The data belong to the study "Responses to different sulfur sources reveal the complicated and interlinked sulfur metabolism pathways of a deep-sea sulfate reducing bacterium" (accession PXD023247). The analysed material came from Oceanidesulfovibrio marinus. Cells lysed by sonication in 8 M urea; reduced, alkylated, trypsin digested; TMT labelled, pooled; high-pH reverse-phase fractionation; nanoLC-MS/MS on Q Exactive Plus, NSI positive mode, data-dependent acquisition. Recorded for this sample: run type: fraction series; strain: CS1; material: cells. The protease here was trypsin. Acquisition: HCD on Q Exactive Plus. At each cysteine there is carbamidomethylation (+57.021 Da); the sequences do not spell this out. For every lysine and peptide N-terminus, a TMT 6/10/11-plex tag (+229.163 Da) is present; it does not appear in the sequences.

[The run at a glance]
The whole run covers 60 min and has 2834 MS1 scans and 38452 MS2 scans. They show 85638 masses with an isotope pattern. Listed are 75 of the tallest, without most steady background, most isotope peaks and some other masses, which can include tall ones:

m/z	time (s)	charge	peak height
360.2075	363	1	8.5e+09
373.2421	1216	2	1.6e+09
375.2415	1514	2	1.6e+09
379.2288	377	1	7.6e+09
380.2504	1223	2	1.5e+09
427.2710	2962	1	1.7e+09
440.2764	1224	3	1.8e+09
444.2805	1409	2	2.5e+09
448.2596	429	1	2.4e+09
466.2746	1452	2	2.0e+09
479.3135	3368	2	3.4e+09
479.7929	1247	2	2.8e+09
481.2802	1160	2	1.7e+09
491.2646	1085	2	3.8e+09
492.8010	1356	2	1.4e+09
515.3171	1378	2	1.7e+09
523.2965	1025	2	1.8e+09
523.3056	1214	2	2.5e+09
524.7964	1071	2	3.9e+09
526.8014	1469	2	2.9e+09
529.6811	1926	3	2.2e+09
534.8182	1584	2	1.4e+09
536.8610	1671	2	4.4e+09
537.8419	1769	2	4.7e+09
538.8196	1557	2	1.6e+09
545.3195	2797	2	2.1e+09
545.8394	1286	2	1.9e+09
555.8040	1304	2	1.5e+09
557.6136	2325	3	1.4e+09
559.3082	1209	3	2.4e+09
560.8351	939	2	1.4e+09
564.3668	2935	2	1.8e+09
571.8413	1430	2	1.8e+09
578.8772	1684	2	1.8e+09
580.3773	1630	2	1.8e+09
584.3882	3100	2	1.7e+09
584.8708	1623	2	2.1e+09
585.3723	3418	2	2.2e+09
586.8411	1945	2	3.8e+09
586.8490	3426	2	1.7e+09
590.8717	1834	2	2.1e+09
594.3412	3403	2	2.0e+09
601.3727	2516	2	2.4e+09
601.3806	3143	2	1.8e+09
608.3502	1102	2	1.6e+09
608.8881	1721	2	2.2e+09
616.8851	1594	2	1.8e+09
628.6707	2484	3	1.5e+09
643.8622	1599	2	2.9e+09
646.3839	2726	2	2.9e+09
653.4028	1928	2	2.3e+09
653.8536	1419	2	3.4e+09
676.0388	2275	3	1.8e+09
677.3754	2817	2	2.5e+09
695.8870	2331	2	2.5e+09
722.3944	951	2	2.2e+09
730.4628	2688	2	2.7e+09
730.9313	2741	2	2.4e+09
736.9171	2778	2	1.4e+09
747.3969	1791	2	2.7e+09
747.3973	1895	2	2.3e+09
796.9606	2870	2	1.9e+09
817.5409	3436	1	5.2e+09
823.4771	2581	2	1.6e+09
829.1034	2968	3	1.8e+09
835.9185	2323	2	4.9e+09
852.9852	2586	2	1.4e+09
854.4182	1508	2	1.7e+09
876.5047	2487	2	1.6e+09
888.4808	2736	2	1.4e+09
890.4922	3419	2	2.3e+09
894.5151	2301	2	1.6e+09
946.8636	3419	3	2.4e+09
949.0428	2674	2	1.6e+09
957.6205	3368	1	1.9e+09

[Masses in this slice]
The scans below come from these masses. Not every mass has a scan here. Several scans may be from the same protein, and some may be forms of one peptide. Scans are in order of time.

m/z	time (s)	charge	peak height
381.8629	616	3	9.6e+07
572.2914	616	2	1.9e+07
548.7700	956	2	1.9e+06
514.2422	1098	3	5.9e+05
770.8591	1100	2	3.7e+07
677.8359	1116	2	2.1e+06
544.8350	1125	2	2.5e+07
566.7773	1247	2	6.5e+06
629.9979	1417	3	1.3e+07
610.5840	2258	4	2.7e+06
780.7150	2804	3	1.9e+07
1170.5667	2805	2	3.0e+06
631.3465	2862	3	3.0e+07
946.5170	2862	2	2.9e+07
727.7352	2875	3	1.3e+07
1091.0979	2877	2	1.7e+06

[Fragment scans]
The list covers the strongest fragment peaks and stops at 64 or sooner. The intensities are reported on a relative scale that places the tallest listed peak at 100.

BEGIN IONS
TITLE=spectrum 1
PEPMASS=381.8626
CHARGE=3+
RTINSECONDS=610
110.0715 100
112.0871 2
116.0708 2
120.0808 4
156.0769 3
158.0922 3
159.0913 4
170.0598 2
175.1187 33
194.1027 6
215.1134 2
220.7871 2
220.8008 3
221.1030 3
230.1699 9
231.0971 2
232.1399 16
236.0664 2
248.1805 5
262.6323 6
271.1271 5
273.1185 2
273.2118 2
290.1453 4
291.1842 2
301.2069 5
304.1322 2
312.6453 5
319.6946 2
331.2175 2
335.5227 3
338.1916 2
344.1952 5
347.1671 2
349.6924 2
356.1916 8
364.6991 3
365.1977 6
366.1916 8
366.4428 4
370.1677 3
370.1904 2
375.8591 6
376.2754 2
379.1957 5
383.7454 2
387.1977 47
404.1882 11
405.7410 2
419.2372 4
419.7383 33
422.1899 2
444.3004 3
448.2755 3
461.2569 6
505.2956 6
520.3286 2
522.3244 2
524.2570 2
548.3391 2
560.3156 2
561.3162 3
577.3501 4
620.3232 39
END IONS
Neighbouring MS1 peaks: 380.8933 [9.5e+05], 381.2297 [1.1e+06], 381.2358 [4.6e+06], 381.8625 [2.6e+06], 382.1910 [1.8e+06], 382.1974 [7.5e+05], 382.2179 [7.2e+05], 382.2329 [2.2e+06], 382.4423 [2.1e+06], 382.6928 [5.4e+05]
Best candidate: AFGDHPDR
Confidence in the match: very high
Fragment matches: 110.0715 = H immonium, 112.0871 = R-17 immonium, 120.0808 = F immonium, 158.0922 = y1-17, 175.1187 = y1, 194.1027 = y3^2+, 230.1699 = intact tag, 262.6323 = y4^2+, 273.1185 = y2-17, 273.2118 = a1, 290.1453 = y2, 301.2069 = b1, 370.1677 = y3-17, 370.1904 = b5-18^2+, 375.8591 = parent-18^3+, 379.1957 = b5^2+, 387.1977 = y3, 422.1899 = y7^2+, 448.2755 = b2, 505.2956 = b3, 524.2570 = y4, 620.3232 = b4

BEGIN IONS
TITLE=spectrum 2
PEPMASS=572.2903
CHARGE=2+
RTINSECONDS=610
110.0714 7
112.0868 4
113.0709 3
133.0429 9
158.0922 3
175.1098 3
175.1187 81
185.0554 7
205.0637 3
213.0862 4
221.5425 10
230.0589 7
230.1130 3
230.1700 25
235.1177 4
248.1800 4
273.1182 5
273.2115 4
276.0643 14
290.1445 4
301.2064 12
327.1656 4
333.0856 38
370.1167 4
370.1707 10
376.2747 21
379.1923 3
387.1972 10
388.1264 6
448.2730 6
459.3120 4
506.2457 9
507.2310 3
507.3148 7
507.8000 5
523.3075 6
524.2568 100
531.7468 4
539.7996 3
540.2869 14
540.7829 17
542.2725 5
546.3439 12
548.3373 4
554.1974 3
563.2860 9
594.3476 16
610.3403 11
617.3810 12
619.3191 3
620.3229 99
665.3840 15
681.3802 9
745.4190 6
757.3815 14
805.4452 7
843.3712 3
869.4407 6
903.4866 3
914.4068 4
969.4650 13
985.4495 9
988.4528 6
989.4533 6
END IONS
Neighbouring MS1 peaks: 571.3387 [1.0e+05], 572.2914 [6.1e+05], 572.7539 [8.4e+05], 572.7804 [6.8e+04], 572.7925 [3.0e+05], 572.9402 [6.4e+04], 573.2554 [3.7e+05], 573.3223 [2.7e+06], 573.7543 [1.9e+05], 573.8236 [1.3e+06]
The same neutral mass as scan 1, at another charge and at about the same time. Recurring here: that scan's b1, b2, b4, b5^2+, y1, y2, y3 and y4.
Best candidate: AFGDHPDR
Confidence in the match: very high
Fragment matches: 110.0714 = H immonium, 112.0868 = R-17 immonium, 158.0922 = y1-17, 175.1187 = y1, 213.0862 = internal PD, 230.1700 = intact tag, 235.1177 = internal HP, 273.1182 = y2-17, 273.2115 = a1, 290.1445 = y2, 301.2064 = b1, 370.1707 = y3-17, 379.1923 = b5^2+, 387.1972 = y3, 448.2730 = b2, 506.2457 = y4-18, 507.2310 = y4-17, 524.2568 = y4, 563.2860 = parent-18^2+, 620.3229 = b4, 757.3815 = b5, 843.3712 = y7, 969.4650 = b7

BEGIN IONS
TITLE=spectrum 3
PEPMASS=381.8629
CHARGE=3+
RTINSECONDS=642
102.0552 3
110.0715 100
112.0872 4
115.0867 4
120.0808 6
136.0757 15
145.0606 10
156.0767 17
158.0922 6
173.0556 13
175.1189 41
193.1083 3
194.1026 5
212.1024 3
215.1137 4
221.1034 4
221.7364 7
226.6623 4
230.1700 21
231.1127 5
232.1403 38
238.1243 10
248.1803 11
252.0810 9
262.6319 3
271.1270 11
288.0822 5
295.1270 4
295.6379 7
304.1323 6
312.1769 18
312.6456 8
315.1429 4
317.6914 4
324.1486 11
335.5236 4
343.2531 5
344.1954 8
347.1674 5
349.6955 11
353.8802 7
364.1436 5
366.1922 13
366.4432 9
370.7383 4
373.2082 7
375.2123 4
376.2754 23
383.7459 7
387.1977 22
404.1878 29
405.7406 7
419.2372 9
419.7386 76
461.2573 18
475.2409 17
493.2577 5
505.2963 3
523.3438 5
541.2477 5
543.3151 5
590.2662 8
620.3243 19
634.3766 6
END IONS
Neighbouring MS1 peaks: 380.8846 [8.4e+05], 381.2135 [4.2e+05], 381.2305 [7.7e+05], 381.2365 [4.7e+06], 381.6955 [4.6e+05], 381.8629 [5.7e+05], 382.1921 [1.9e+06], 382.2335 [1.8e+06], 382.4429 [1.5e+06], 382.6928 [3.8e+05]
The same neutral mass as scan 2, at another charge. Recurring here: that scan's b4, y1 and y3.
Best candidate: AFGDHPDR
Confidence in the match: high
Fragment matches: 110.0715 = H immonium, 112.0872 = R-17 immonium, 120.0808 = F immonium, 158.0922 = y1-17, 175.1189 = y1, 194.1026 = y3^2+, 230.1700 = intact tag, 262.6319 = y4^2+, 387.1977 = y3, 505.2963 = b3, 620.3243 = b4

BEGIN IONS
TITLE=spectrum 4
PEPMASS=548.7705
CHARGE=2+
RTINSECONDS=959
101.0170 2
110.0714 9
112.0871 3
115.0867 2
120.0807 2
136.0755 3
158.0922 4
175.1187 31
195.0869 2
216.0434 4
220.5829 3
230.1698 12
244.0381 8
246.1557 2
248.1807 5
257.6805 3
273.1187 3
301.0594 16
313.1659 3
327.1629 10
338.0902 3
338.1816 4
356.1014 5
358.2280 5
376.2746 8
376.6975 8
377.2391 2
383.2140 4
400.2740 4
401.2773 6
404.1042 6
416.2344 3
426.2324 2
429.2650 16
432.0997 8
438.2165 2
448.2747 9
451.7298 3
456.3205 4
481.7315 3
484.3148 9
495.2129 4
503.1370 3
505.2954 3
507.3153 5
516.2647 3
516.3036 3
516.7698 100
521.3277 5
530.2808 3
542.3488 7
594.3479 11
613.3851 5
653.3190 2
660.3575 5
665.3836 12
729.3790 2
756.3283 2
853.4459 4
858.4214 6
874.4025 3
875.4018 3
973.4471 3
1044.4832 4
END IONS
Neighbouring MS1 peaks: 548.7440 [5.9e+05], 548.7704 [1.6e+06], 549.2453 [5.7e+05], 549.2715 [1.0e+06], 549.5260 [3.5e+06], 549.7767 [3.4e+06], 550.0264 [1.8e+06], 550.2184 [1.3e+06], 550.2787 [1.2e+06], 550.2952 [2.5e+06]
Best candidate: GEMLM(ox)DR
Confidence in the match: low
Close rivals: GEM(ox)LMDR (very low)
Fragment matches (first sequence): 112.0871 = R-17 immonium, 158.0922 = y1-17, 175.1187 = y1, 230.1698 = intact tag, 273.1187 = y2-17, 416.2344 = b2, 516.7698 = parent-64^2+, 660.3575 = b4, 858.4214 = b6-64
Probable co-eluting peptide: QAIAATGDGHAEDQAFHAR [z=4] - 246.1557 = y2, 383.2140 = y3, 429.2650 = b2, 530.2808 = y4, 542.3488 = b3, 613.3851 = b4, 729.3790 = y6, 973.4471 = y8, 1044.4832 = y9

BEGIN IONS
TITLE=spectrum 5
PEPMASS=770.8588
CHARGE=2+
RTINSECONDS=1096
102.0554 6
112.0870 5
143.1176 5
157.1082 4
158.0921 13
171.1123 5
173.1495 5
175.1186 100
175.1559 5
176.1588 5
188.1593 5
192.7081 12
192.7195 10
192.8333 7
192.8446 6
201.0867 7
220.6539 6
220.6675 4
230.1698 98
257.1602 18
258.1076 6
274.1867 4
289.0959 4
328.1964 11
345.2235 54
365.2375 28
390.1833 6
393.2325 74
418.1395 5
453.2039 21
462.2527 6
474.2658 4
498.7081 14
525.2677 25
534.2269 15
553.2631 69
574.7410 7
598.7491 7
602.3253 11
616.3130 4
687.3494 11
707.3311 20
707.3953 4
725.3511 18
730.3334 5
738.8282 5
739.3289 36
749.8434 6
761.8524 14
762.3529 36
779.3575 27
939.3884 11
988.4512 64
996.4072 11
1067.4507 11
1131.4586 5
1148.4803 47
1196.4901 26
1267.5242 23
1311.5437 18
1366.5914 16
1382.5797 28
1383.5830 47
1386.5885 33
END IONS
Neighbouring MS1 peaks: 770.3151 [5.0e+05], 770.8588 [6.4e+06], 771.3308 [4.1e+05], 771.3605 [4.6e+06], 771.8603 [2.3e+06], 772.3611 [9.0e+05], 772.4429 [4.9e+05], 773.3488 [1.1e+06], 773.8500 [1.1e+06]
Best candidate: YCPECGAEAVR
Confidence in the match: very high
Fragment matches: 102.0554 = E immonium, 112.0870 = R-17 immonium, 143.1176 = internal AV-28, 157.1082 = y1-18, 158.0921 = y1-17, 171.1123 = internal AV, 175.1186 = y1, 201.0867 = internal AE, 230.1698 = intact tag, 257.1602 = y2-17, 258.1076 = internal GAE, 274.1867 = y2, 289.0959 = internal CGA, 328.1964 = y3-17, 345.2235 = y3, 365.2375 = a1, 393.2325 = b1, 418.1395 = internal ECGA, 474.2658 = y4, 525.2677 = a2, 553.2631 = b2, 574.7410 = y10^2+, 602.3253 = y6, 761.8524 = parent-18^2+, 762.3529 = y7, 779.3575 = b4, 939.3884 = b5, 988.4512 = y9, 996.4072 = b6, 1067.4507 = b7, 1131.4586 = y10-17, 1148.4803 = y10, 1196.4901 = b8, 1267.5242 = b9, 1366.5914 = b10

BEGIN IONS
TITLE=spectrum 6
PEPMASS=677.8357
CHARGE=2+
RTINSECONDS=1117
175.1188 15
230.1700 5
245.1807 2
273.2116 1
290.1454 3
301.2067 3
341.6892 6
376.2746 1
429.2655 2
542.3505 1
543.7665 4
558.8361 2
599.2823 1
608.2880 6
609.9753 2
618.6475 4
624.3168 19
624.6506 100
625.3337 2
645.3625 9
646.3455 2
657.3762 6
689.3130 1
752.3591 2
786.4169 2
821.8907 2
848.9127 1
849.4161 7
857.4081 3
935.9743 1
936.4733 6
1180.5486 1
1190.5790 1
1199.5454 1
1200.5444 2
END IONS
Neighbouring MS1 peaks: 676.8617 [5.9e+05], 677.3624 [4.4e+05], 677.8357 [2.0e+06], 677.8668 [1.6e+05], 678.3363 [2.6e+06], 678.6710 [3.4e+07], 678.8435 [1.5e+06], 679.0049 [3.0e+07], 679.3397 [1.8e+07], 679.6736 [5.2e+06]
Best candidate: ANTWYAEDR
Confidence in the match: moderate
Fragment matches: 175.1188 = y1, 230.1700 = intact tag, 273.2116 = a1, 290.1454 = y2, 301.2067 = b1, 936.4733 = b6, 1180.5486 = b8

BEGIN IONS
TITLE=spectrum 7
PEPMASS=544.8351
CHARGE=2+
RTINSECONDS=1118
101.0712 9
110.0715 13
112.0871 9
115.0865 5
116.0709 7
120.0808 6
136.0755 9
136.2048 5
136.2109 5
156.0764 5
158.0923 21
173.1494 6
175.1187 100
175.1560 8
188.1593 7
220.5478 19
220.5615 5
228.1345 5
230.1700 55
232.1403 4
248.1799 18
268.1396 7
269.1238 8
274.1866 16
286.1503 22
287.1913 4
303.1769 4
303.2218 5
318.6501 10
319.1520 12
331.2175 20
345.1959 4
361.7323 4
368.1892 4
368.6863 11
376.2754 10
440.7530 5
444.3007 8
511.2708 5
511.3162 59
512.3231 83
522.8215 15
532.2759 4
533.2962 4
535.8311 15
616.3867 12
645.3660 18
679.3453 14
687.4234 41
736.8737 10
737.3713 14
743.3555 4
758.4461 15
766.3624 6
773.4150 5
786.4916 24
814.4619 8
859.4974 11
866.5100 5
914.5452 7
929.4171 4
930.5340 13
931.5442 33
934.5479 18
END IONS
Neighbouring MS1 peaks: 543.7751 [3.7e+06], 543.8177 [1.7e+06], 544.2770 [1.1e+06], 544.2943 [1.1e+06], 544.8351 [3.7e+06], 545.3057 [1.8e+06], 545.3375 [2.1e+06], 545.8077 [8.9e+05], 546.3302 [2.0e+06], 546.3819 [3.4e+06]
Best candidate: TITAAVQR
Confidence in the match: very high
Fragment matches: 101.0712 = Q immonium, 112.0871 = R-17 immonium, 158.0923 = y1-17, 175.1187 = y1, 230.1700 = intact tag, 286.1503 = y2-17, 303.1769 = y2, 303.2218 = a1, 331.2175 = b1, 444.3007 = b2, 535.8311 = parent-18^2+, 616.3867 = b4, 645.3660 = y6, 687.4234 = b5, 758.4461 = y7, 786.4916 = b6, 914.5452 = b7

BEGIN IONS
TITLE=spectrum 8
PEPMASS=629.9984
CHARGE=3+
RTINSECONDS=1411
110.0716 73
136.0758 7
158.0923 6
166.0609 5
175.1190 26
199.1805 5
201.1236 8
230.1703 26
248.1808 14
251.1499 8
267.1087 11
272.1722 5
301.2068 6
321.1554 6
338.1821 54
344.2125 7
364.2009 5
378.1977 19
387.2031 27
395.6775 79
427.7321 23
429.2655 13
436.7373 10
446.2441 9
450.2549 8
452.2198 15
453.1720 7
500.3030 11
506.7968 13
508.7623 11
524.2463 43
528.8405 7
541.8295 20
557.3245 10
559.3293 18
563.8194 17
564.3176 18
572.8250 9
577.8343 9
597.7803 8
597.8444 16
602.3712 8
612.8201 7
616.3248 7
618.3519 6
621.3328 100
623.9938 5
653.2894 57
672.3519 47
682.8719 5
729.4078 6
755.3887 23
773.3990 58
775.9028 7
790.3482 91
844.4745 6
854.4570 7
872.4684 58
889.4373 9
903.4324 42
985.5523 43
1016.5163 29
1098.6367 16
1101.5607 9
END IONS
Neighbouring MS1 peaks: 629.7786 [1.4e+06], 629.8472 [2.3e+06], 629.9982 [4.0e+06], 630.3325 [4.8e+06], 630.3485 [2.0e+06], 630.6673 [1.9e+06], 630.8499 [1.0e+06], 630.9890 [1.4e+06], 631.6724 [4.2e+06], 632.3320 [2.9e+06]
Best candidate: AQAGDTVLIHEGEYR
Confidence in the match: very high
Fragment matches: 110.0716 = H immonium, 136.0758 = Y immonium, 158.0923 = y1-17, 175.1190 = y1, 201.1236 = internal TV, 230.1703 = intact tag, 251.1499 = internal IH, 267.1087 = internal HE, 301.2068 = b1, 321.1554 = y2-17, 338.1821 = y2, 395.6775 = y6^2+, 429.2655 = b2, 452.2198 = y7^2+, 453.1720 = internal HEGE, 500.3030 = b3, 508.7623 = y8^2+, 524.2463 = y4, 557.3245 = b4, 618.3519 = b10^2+, 623.9938 = parent-18^3+, 653.2894 = y5, 672.3519 = b5, 682.8719 = b11^2+, 755.3887 = b6-18, 773.3990 = b6, 775.9028 = b13^2+, 790.3482 = y6, 844.4745 = a7, 854.4570 = b7-18, 872.4684 = b7, 903.4324 = y7, 985.5523 = b8, 1016.5163 = y8, 1098.6367 = b9

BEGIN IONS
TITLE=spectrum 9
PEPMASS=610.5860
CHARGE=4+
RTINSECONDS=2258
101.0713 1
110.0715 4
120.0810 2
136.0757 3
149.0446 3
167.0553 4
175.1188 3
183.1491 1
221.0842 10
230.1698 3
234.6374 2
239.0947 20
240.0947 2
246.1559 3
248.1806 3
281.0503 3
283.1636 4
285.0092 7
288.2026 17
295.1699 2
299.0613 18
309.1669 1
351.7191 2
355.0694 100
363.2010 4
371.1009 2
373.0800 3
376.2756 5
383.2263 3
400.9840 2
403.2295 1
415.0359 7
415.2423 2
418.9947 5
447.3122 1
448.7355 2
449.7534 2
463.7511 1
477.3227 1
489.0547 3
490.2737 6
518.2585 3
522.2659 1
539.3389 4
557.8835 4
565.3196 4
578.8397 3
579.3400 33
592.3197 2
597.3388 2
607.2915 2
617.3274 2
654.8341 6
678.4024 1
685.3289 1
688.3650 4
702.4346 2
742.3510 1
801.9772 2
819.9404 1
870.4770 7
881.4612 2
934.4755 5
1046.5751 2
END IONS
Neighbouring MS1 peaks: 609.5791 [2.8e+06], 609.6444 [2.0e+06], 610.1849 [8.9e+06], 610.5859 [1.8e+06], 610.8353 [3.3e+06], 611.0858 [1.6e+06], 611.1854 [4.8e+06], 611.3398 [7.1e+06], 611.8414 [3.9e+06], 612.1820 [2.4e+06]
Best candidate: QCVALGGEVIHGPVDIPHVGR
Confidence in the match: high
Fragment matches: 101.0713 = Q immonium, 110.0715 = H immonium, 175.1188 = y1, 230.1698 = intact tag, 234.6374 = y4^2+, 283.1636 = y5^2+, 518.2585 = b2, 565.3196 = y5, 592.3197 = y11^2+, 617.3274 = b3, 678.4024 = y6, 688.3650 = b4, 819.9404 = y16^2+, 881.4612 = b15^2+, 1046.5751 = y10

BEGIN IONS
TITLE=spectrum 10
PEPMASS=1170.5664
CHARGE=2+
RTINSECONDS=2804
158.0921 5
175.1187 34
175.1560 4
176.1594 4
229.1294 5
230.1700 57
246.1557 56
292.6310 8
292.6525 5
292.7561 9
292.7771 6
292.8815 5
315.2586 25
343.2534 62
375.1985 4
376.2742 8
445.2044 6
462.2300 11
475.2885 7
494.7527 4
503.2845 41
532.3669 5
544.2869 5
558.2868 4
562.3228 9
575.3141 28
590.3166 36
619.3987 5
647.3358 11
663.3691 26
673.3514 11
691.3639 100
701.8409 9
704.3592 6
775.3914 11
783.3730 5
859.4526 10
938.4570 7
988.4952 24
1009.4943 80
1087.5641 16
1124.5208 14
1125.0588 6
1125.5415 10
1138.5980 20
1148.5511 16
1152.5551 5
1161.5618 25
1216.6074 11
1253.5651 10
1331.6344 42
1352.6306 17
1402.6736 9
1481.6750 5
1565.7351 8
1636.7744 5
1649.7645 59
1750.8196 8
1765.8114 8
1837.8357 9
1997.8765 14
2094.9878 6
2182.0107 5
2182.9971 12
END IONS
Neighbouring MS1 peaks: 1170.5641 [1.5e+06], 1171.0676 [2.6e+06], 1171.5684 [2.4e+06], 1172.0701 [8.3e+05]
Best candidate: LCSTPAEVEDAYAELSEAR
Confidence in the match: very high
Fragment matches: 158.0921 = y1-17, 175.1187 = y1, 229.1294 = y2-17, 230.1700 = intact tag, 246.1557 = y2, 315.2586 = a1, 343.2534 = b1, 375.1985 = y3, 445.2044 = y4-17, 462.2300 = y4, 475.2885 = a2, 503.2845 = b2, 558.2868 = y5-17, 562.3228 = a3, 575.3141 = y5, 590.3166 = b3, 663.3691 = a4, 673.3514 = b4-18, 691.3639 = b4, 704.3592 = y6, 775.3914 = y7, 859.4526 = b6, 938.4570 = y8, 988.4952 = b7, 1009.4943 = y9, 1087.5641 = b8, 1124.5208 = y10, 1161.5618 = parent-18^2+, 1216.6074 = b9, 1253.5651 = y11, 1331.6344 = b10, 1352.6306 = y12, 1402.6736 = b11, 1481.6750 = y13, 1565.7351 = b12, 1636.7744 = b13, 1649.7645 = y15, 1750.8196 = y16, 1765.8114 = b14, 1837.8357 = y17, 1997.8765 = y18, 2094.9878 = b17

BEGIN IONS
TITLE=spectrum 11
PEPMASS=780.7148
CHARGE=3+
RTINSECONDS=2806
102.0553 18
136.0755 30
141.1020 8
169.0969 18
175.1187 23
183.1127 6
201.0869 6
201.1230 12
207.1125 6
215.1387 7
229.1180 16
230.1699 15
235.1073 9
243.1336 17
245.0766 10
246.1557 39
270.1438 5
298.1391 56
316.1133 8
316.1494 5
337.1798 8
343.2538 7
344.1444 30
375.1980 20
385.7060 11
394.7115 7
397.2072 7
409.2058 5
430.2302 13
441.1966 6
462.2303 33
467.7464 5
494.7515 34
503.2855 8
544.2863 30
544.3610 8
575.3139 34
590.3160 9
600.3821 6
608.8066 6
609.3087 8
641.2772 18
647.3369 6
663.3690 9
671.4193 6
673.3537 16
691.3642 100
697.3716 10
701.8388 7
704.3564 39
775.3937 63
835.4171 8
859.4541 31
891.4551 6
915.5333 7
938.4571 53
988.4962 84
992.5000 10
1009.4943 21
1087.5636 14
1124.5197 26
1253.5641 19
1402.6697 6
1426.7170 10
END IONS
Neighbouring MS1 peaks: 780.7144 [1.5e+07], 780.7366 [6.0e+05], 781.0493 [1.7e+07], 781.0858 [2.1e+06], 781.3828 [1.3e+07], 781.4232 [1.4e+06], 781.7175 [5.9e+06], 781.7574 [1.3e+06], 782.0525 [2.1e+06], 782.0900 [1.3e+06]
The same neutral mass as scan 10, at another charge and at about the same time. Recurring here: scan 10's y4, y5, y6, y7, y8, y9, y10 and y11.
Best candidate: LCSTPAEVEDAYAELSEAR
Confidence in the match: very high
Fragment matches: 102.0553 = E immonium, 136.0755 = Y immonium, 141.1020 = internal PA-28, 169.0969 = internal PA, 175.1187 = y1, 183.1127 = internal LS-18, 201.0869 = internal AE, 201.1230 = internal LS, 207.1125 = internal AY-28, 215.1387 = internal EL-28, 229.1180 = internal EV, 230.1699 = intact tag, 235.1073 = internal AY, 243.1336 = internal EL, 245.0766 = internal ED, 246.1557 = y2, 270.1438 = internal TPA, 298.1391 = internal PAE, 316.1133 = internal EDA, 343.2538 = b1, 344.1444 = internal VED, 375.1980 = y3, 397.2072 = internal PAEV, 462.2303 = y4, 503.2855 = b2, 575.3139 = y5, 590.3160 = b3, 641.2772 = internal PAEVED, 663.3690 = a4, 673.3537 = b4-18, 691.3642 = b4, 704.3564 = y6, 775.3937 = y7, 859.4541 = b6, 938.4571 = y8, 988.4962 = b7, 1009.4943 = y9, 1087.5636 = b8, 1124.5197 = y10, 1253.5641 = y11, 1402.6697 = b11

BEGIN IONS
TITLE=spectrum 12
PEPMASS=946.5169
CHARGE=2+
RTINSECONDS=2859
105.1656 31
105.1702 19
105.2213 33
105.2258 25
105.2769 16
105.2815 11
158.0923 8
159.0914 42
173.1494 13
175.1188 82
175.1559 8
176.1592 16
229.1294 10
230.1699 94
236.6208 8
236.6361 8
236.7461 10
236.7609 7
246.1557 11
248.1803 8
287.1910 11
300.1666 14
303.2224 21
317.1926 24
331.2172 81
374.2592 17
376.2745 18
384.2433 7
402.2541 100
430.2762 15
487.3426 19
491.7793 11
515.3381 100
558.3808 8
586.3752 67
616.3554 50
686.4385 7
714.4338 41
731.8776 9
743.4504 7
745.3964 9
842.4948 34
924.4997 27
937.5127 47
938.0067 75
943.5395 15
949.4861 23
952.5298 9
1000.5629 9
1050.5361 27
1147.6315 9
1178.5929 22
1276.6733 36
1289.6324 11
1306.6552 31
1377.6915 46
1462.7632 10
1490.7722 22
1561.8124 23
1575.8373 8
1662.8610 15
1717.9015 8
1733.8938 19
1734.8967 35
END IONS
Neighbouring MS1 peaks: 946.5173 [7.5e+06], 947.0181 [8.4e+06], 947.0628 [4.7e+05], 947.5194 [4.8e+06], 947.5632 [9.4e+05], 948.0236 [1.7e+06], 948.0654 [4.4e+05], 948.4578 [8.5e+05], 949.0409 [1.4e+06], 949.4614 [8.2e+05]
Best candidate: TALAQQTGFEWLAAR
Confidence in the match: very high
Fragment matches: 158.0923 = y1-17, 159.0914 = W immonium, 175.1188 = y1, 229.1294 = y2-17, 230.1699 = intact tag, 246.1557 = y2, 300.1666 = y3-17, 303.2224 = a1, 317.1926 = y3, 331.2172 = b1, 374.2592 = a2, 384.2433 = b2-18, 402.2541 = b2, 430.2762 = y4, 487.3426 = a3, 515.3381 = b3, 558.3808 = a4, 586.3752 = b4, 616.3554 = y5, 686.4385 = a5, 714.4338 = b5, 745.3964 = y6, 842.4948 = b6, 937.5127 = parent-18^2+, 938.0067 = parent-17^2+, 943.5395 = b7, 949.4861 = y8, 1000.5629 = b8, 1050.5361 = y9, 1147.6315 = b9, 1178.5929 = y10, 1276.6733 = b10, 1289.6324 = y11-17, 1306.6552 = y11, 1377.6915 = y12, 1462.7632 = b11, 1490.7722 = y13, 1561.8124 = y14, 1575.8373 = b12, 1717.9015 = b14

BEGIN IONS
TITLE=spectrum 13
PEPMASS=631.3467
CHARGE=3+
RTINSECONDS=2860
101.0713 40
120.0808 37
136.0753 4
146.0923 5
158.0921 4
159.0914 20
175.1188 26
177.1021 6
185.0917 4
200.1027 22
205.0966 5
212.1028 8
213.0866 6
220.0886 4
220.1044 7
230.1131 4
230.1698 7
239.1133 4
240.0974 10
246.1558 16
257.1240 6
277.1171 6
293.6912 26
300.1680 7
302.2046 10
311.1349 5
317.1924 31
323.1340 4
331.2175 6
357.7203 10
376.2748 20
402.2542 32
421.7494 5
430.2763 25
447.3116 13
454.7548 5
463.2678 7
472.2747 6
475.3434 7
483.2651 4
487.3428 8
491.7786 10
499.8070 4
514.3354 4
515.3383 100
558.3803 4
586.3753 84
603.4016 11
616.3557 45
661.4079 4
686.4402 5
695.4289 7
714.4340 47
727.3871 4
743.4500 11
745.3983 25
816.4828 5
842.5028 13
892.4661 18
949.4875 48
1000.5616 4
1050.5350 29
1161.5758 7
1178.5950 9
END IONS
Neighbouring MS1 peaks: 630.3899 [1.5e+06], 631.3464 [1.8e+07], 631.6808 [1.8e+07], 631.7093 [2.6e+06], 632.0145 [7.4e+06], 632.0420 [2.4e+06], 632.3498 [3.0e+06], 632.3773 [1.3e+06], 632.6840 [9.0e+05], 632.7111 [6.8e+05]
The same neutral mass as scan 12, in a different charge state and at about the same time. Shared peaks include that scan's y2, y3, y4, y5, y6, y8, y9 and y10.
Best candidate: TALAQQTGFEWLAAR
Confidence in the match: very high
Fragment matches: 101.0713 = Q immonium, 120.0808 = F immonium, 158.0921 = y1-17, 159.0914 = W immonium, 175.1188 = y1, 177.1021 = internal GF-28, 200.1027 = internal AQ, 205.0966 = internal GF, 212.1028 = internal QT-18, 230.1131 = internal QT, 230.1698 = intact tag, 246.1558 = y2, 257.1240 = internal QQ, 277.1171 = internal FE, 300.1680 = y3-17, 317.1924 = y3, 331.2175 = b1, 402.2542 = b2, 430.2763 = y4, 487.3428 = a3, 515.3383 = b3, 558.3803 = a4, 586.3753 = b4, 616.3557 = y5, 686.4402 = a5, 714.4340 = b5, 727.3871 = y6-18, 745.3983 = y6, 892.4661 = y7, 949.4875 = y8, 1000.5616 = b8, 1050.5350 = y9, 1161.5758 = y10-17, 1178.5950 = y10

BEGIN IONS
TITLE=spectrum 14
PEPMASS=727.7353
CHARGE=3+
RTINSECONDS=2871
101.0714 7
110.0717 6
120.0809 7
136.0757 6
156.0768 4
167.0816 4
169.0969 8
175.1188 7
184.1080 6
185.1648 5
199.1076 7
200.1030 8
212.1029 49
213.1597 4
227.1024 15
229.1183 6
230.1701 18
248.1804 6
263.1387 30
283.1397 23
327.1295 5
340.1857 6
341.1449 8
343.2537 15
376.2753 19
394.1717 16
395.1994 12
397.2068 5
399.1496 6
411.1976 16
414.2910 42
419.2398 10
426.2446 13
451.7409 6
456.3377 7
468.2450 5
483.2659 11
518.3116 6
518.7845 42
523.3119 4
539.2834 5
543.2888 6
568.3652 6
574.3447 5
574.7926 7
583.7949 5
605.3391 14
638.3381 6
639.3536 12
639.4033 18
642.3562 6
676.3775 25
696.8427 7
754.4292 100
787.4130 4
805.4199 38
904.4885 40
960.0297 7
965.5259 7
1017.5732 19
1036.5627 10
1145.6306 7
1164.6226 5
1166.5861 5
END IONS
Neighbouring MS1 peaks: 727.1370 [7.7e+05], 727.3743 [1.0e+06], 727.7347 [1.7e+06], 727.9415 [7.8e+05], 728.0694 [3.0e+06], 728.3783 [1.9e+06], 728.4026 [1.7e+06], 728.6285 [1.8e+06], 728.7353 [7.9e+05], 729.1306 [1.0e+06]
Best candidate: LAPGADPNAQLVEASVRPF
Confidence in the match: very high
Fragment matches: 101.0714 = Q immonium, 120.0809 = F immonium, 169.0969 = internal AP, 184.1080 = internal PN-28, 185.1648 = internal LV-28, 200.1030 = internal AQ, 212.1029 = internal PN, 213.1597 = internal LV, 229.1183 = internal VE, 230.1701 = intact tag, 263.1387 = y2, 283.1397 = internal PNA, 327.1295 = internal DPN, 341.1449 = internal PGAD, 343.2537 = b1, 411.1976 = internal PNAQ, 414.2910 = b2, 419.2398 = y3, 518.3116 = y4, 568.3652 = b4, 605.3391 = y5, 639.4033 = b5, 676.3775 = y6, 754.4292 = b6, 787.4130 = y7-18, 805.4199 = y7, 904.4885 = y8, 960.0297 = b17^2+, 965.5259 = b8, 1017.5732 = y9, 1036.5627 = b9, 1145.6306 = y10, 1164.6226 = b10

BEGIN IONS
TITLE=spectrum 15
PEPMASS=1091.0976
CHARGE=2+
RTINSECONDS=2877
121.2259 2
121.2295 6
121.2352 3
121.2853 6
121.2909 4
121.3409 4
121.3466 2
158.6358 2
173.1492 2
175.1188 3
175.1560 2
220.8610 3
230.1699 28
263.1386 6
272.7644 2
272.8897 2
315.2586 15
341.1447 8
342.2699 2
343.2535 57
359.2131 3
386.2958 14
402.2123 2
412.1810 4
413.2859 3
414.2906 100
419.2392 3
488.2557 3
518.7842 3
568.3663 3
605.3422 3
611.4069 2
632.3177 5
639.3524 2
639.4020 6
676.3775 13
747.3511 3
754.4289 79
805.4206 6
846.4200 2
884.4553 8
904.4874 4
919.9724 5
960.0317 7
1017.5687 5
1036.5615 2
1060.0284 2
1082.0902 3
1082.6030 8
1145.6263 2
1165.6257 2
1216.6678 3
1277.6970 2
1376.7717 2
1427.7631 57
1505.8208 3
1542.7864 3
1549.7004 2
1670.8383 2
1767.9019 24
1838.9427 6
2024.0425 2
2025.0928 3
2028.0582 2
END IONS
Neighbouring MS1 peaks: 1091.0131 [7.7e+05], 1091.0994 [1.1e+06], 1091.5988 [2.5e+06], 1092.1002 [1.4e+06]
Same neutral mass as scan 14, at another charge and at about the same time. Recurring here: scan 14's y2, y3, y5, y6, y7, y8, y9 and y10.
Best candidate: LAPGADPNAQLVEASVRPF
Confidence in the match: very high
Fragment matches: 230.1699 = intact tag, 263.1386 = y2, 315.2586 = a1, 341.1447 = internal PGAD, 343.2535 = b1, 386.2958 = a2, 402.2123 = y3-17, 414.2906 = b2, 419.2392 = y3, 568.3663 = b4, 605.3422 = y5, 611.4069 = a5, 639.4020 = b5, 676.3775 = y6, 754.4289 = b6, 805.4206 = y7, 884.4553 = y17^2+, 904.4874 = y8, 919.9724 = y18^2+, 960.0317 = b17^2+, 1017.5687 = y9, 1036.5615 = b9, 1082.0902 = parent-18^2+, 1145.6263 = y10, 1216.6678 = y11, 1277.6970 = b11, 1376.7717 = b12, 1427.7631 = y13, 1505.8208 = b13, 1542.7864 = y14, 1670.8383 = y16, 1767.9019 = y17, 1838.9427 = y18

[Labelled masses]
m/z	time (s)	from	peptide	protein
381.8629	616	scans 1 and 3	AFGDHPDR	cas6e
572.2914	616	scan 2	AFGDHPDR	cas6e
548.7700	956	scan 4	GEMLM(ox)DR (only a guess)	ligA, if the peptide is right
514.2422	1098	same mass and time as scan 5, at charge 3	YCPECGAEAVR	ligA
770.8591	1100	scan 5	YCPECGAEAVR	ligA
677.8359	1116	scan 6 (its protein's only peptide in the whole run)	ANTWYAEDR (uncertain)	Novel STAND NTPase 1 domain-containing protein (A0A6P1ZDP9), if the peptide is right (rests on one peptide)
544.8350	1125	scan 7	TITAAVQR	Right handed beta helix domain-containing protein (A0ABX6NC08)
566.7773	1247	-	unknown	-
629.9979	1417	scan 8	AQAGDTVLIHEGEYR	Right handed beta helix domain-containing protein (A0ABX6NC08)
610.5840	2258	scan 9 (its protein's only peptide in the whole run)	QCVALGGEVIHGPVDIPHVGR	VOC family protein (A0ABX6NJE3) (rests on one peptide)
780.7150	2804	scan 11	LCSTPAEVEDAYAELSEAR	ligA
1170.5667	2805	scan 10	LCSTPAEVEDAYAELSEAR	ligA
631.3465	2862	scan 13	TALAQQTGFEWLAAR	cas6e
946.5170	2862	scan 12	TALAQQTGFEWLAAR	cas6e
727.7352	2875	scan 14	LAPGADPNAQLVEASVRPF	Right handed beta helix domain-containing protein (A0ABX6NC08)
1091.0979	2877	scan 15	LAPGADPNAQLVEASVRPF	Right handed beta helix domain-containing protein (A0ABX6NC08)

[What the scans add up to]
- Scans 1, 2, 3, 12 and 13: 2 peptides of Type I-E CRISPR-associated protein Cas6/Cse3/CasE (cas6e, A0ABX6NEJ7). These scans cover residues 28-35 and 127-141 of its 217 residues.
- Scans 5, 10 and 11: 2 peptides of DNA ligase (ligA, A0ABX6ND56). These scans cover residues 275-293 and 423-433 of its 696 residues. Scan 4 may belong here too.
- Scans 7, 8, 14 and 15: 3 peptides of Right handed beta helix domain-containing protein (E8L03_01630, A0ABX6NC08). These scans cover residues 68-90 and 202-220 of its 587 residues.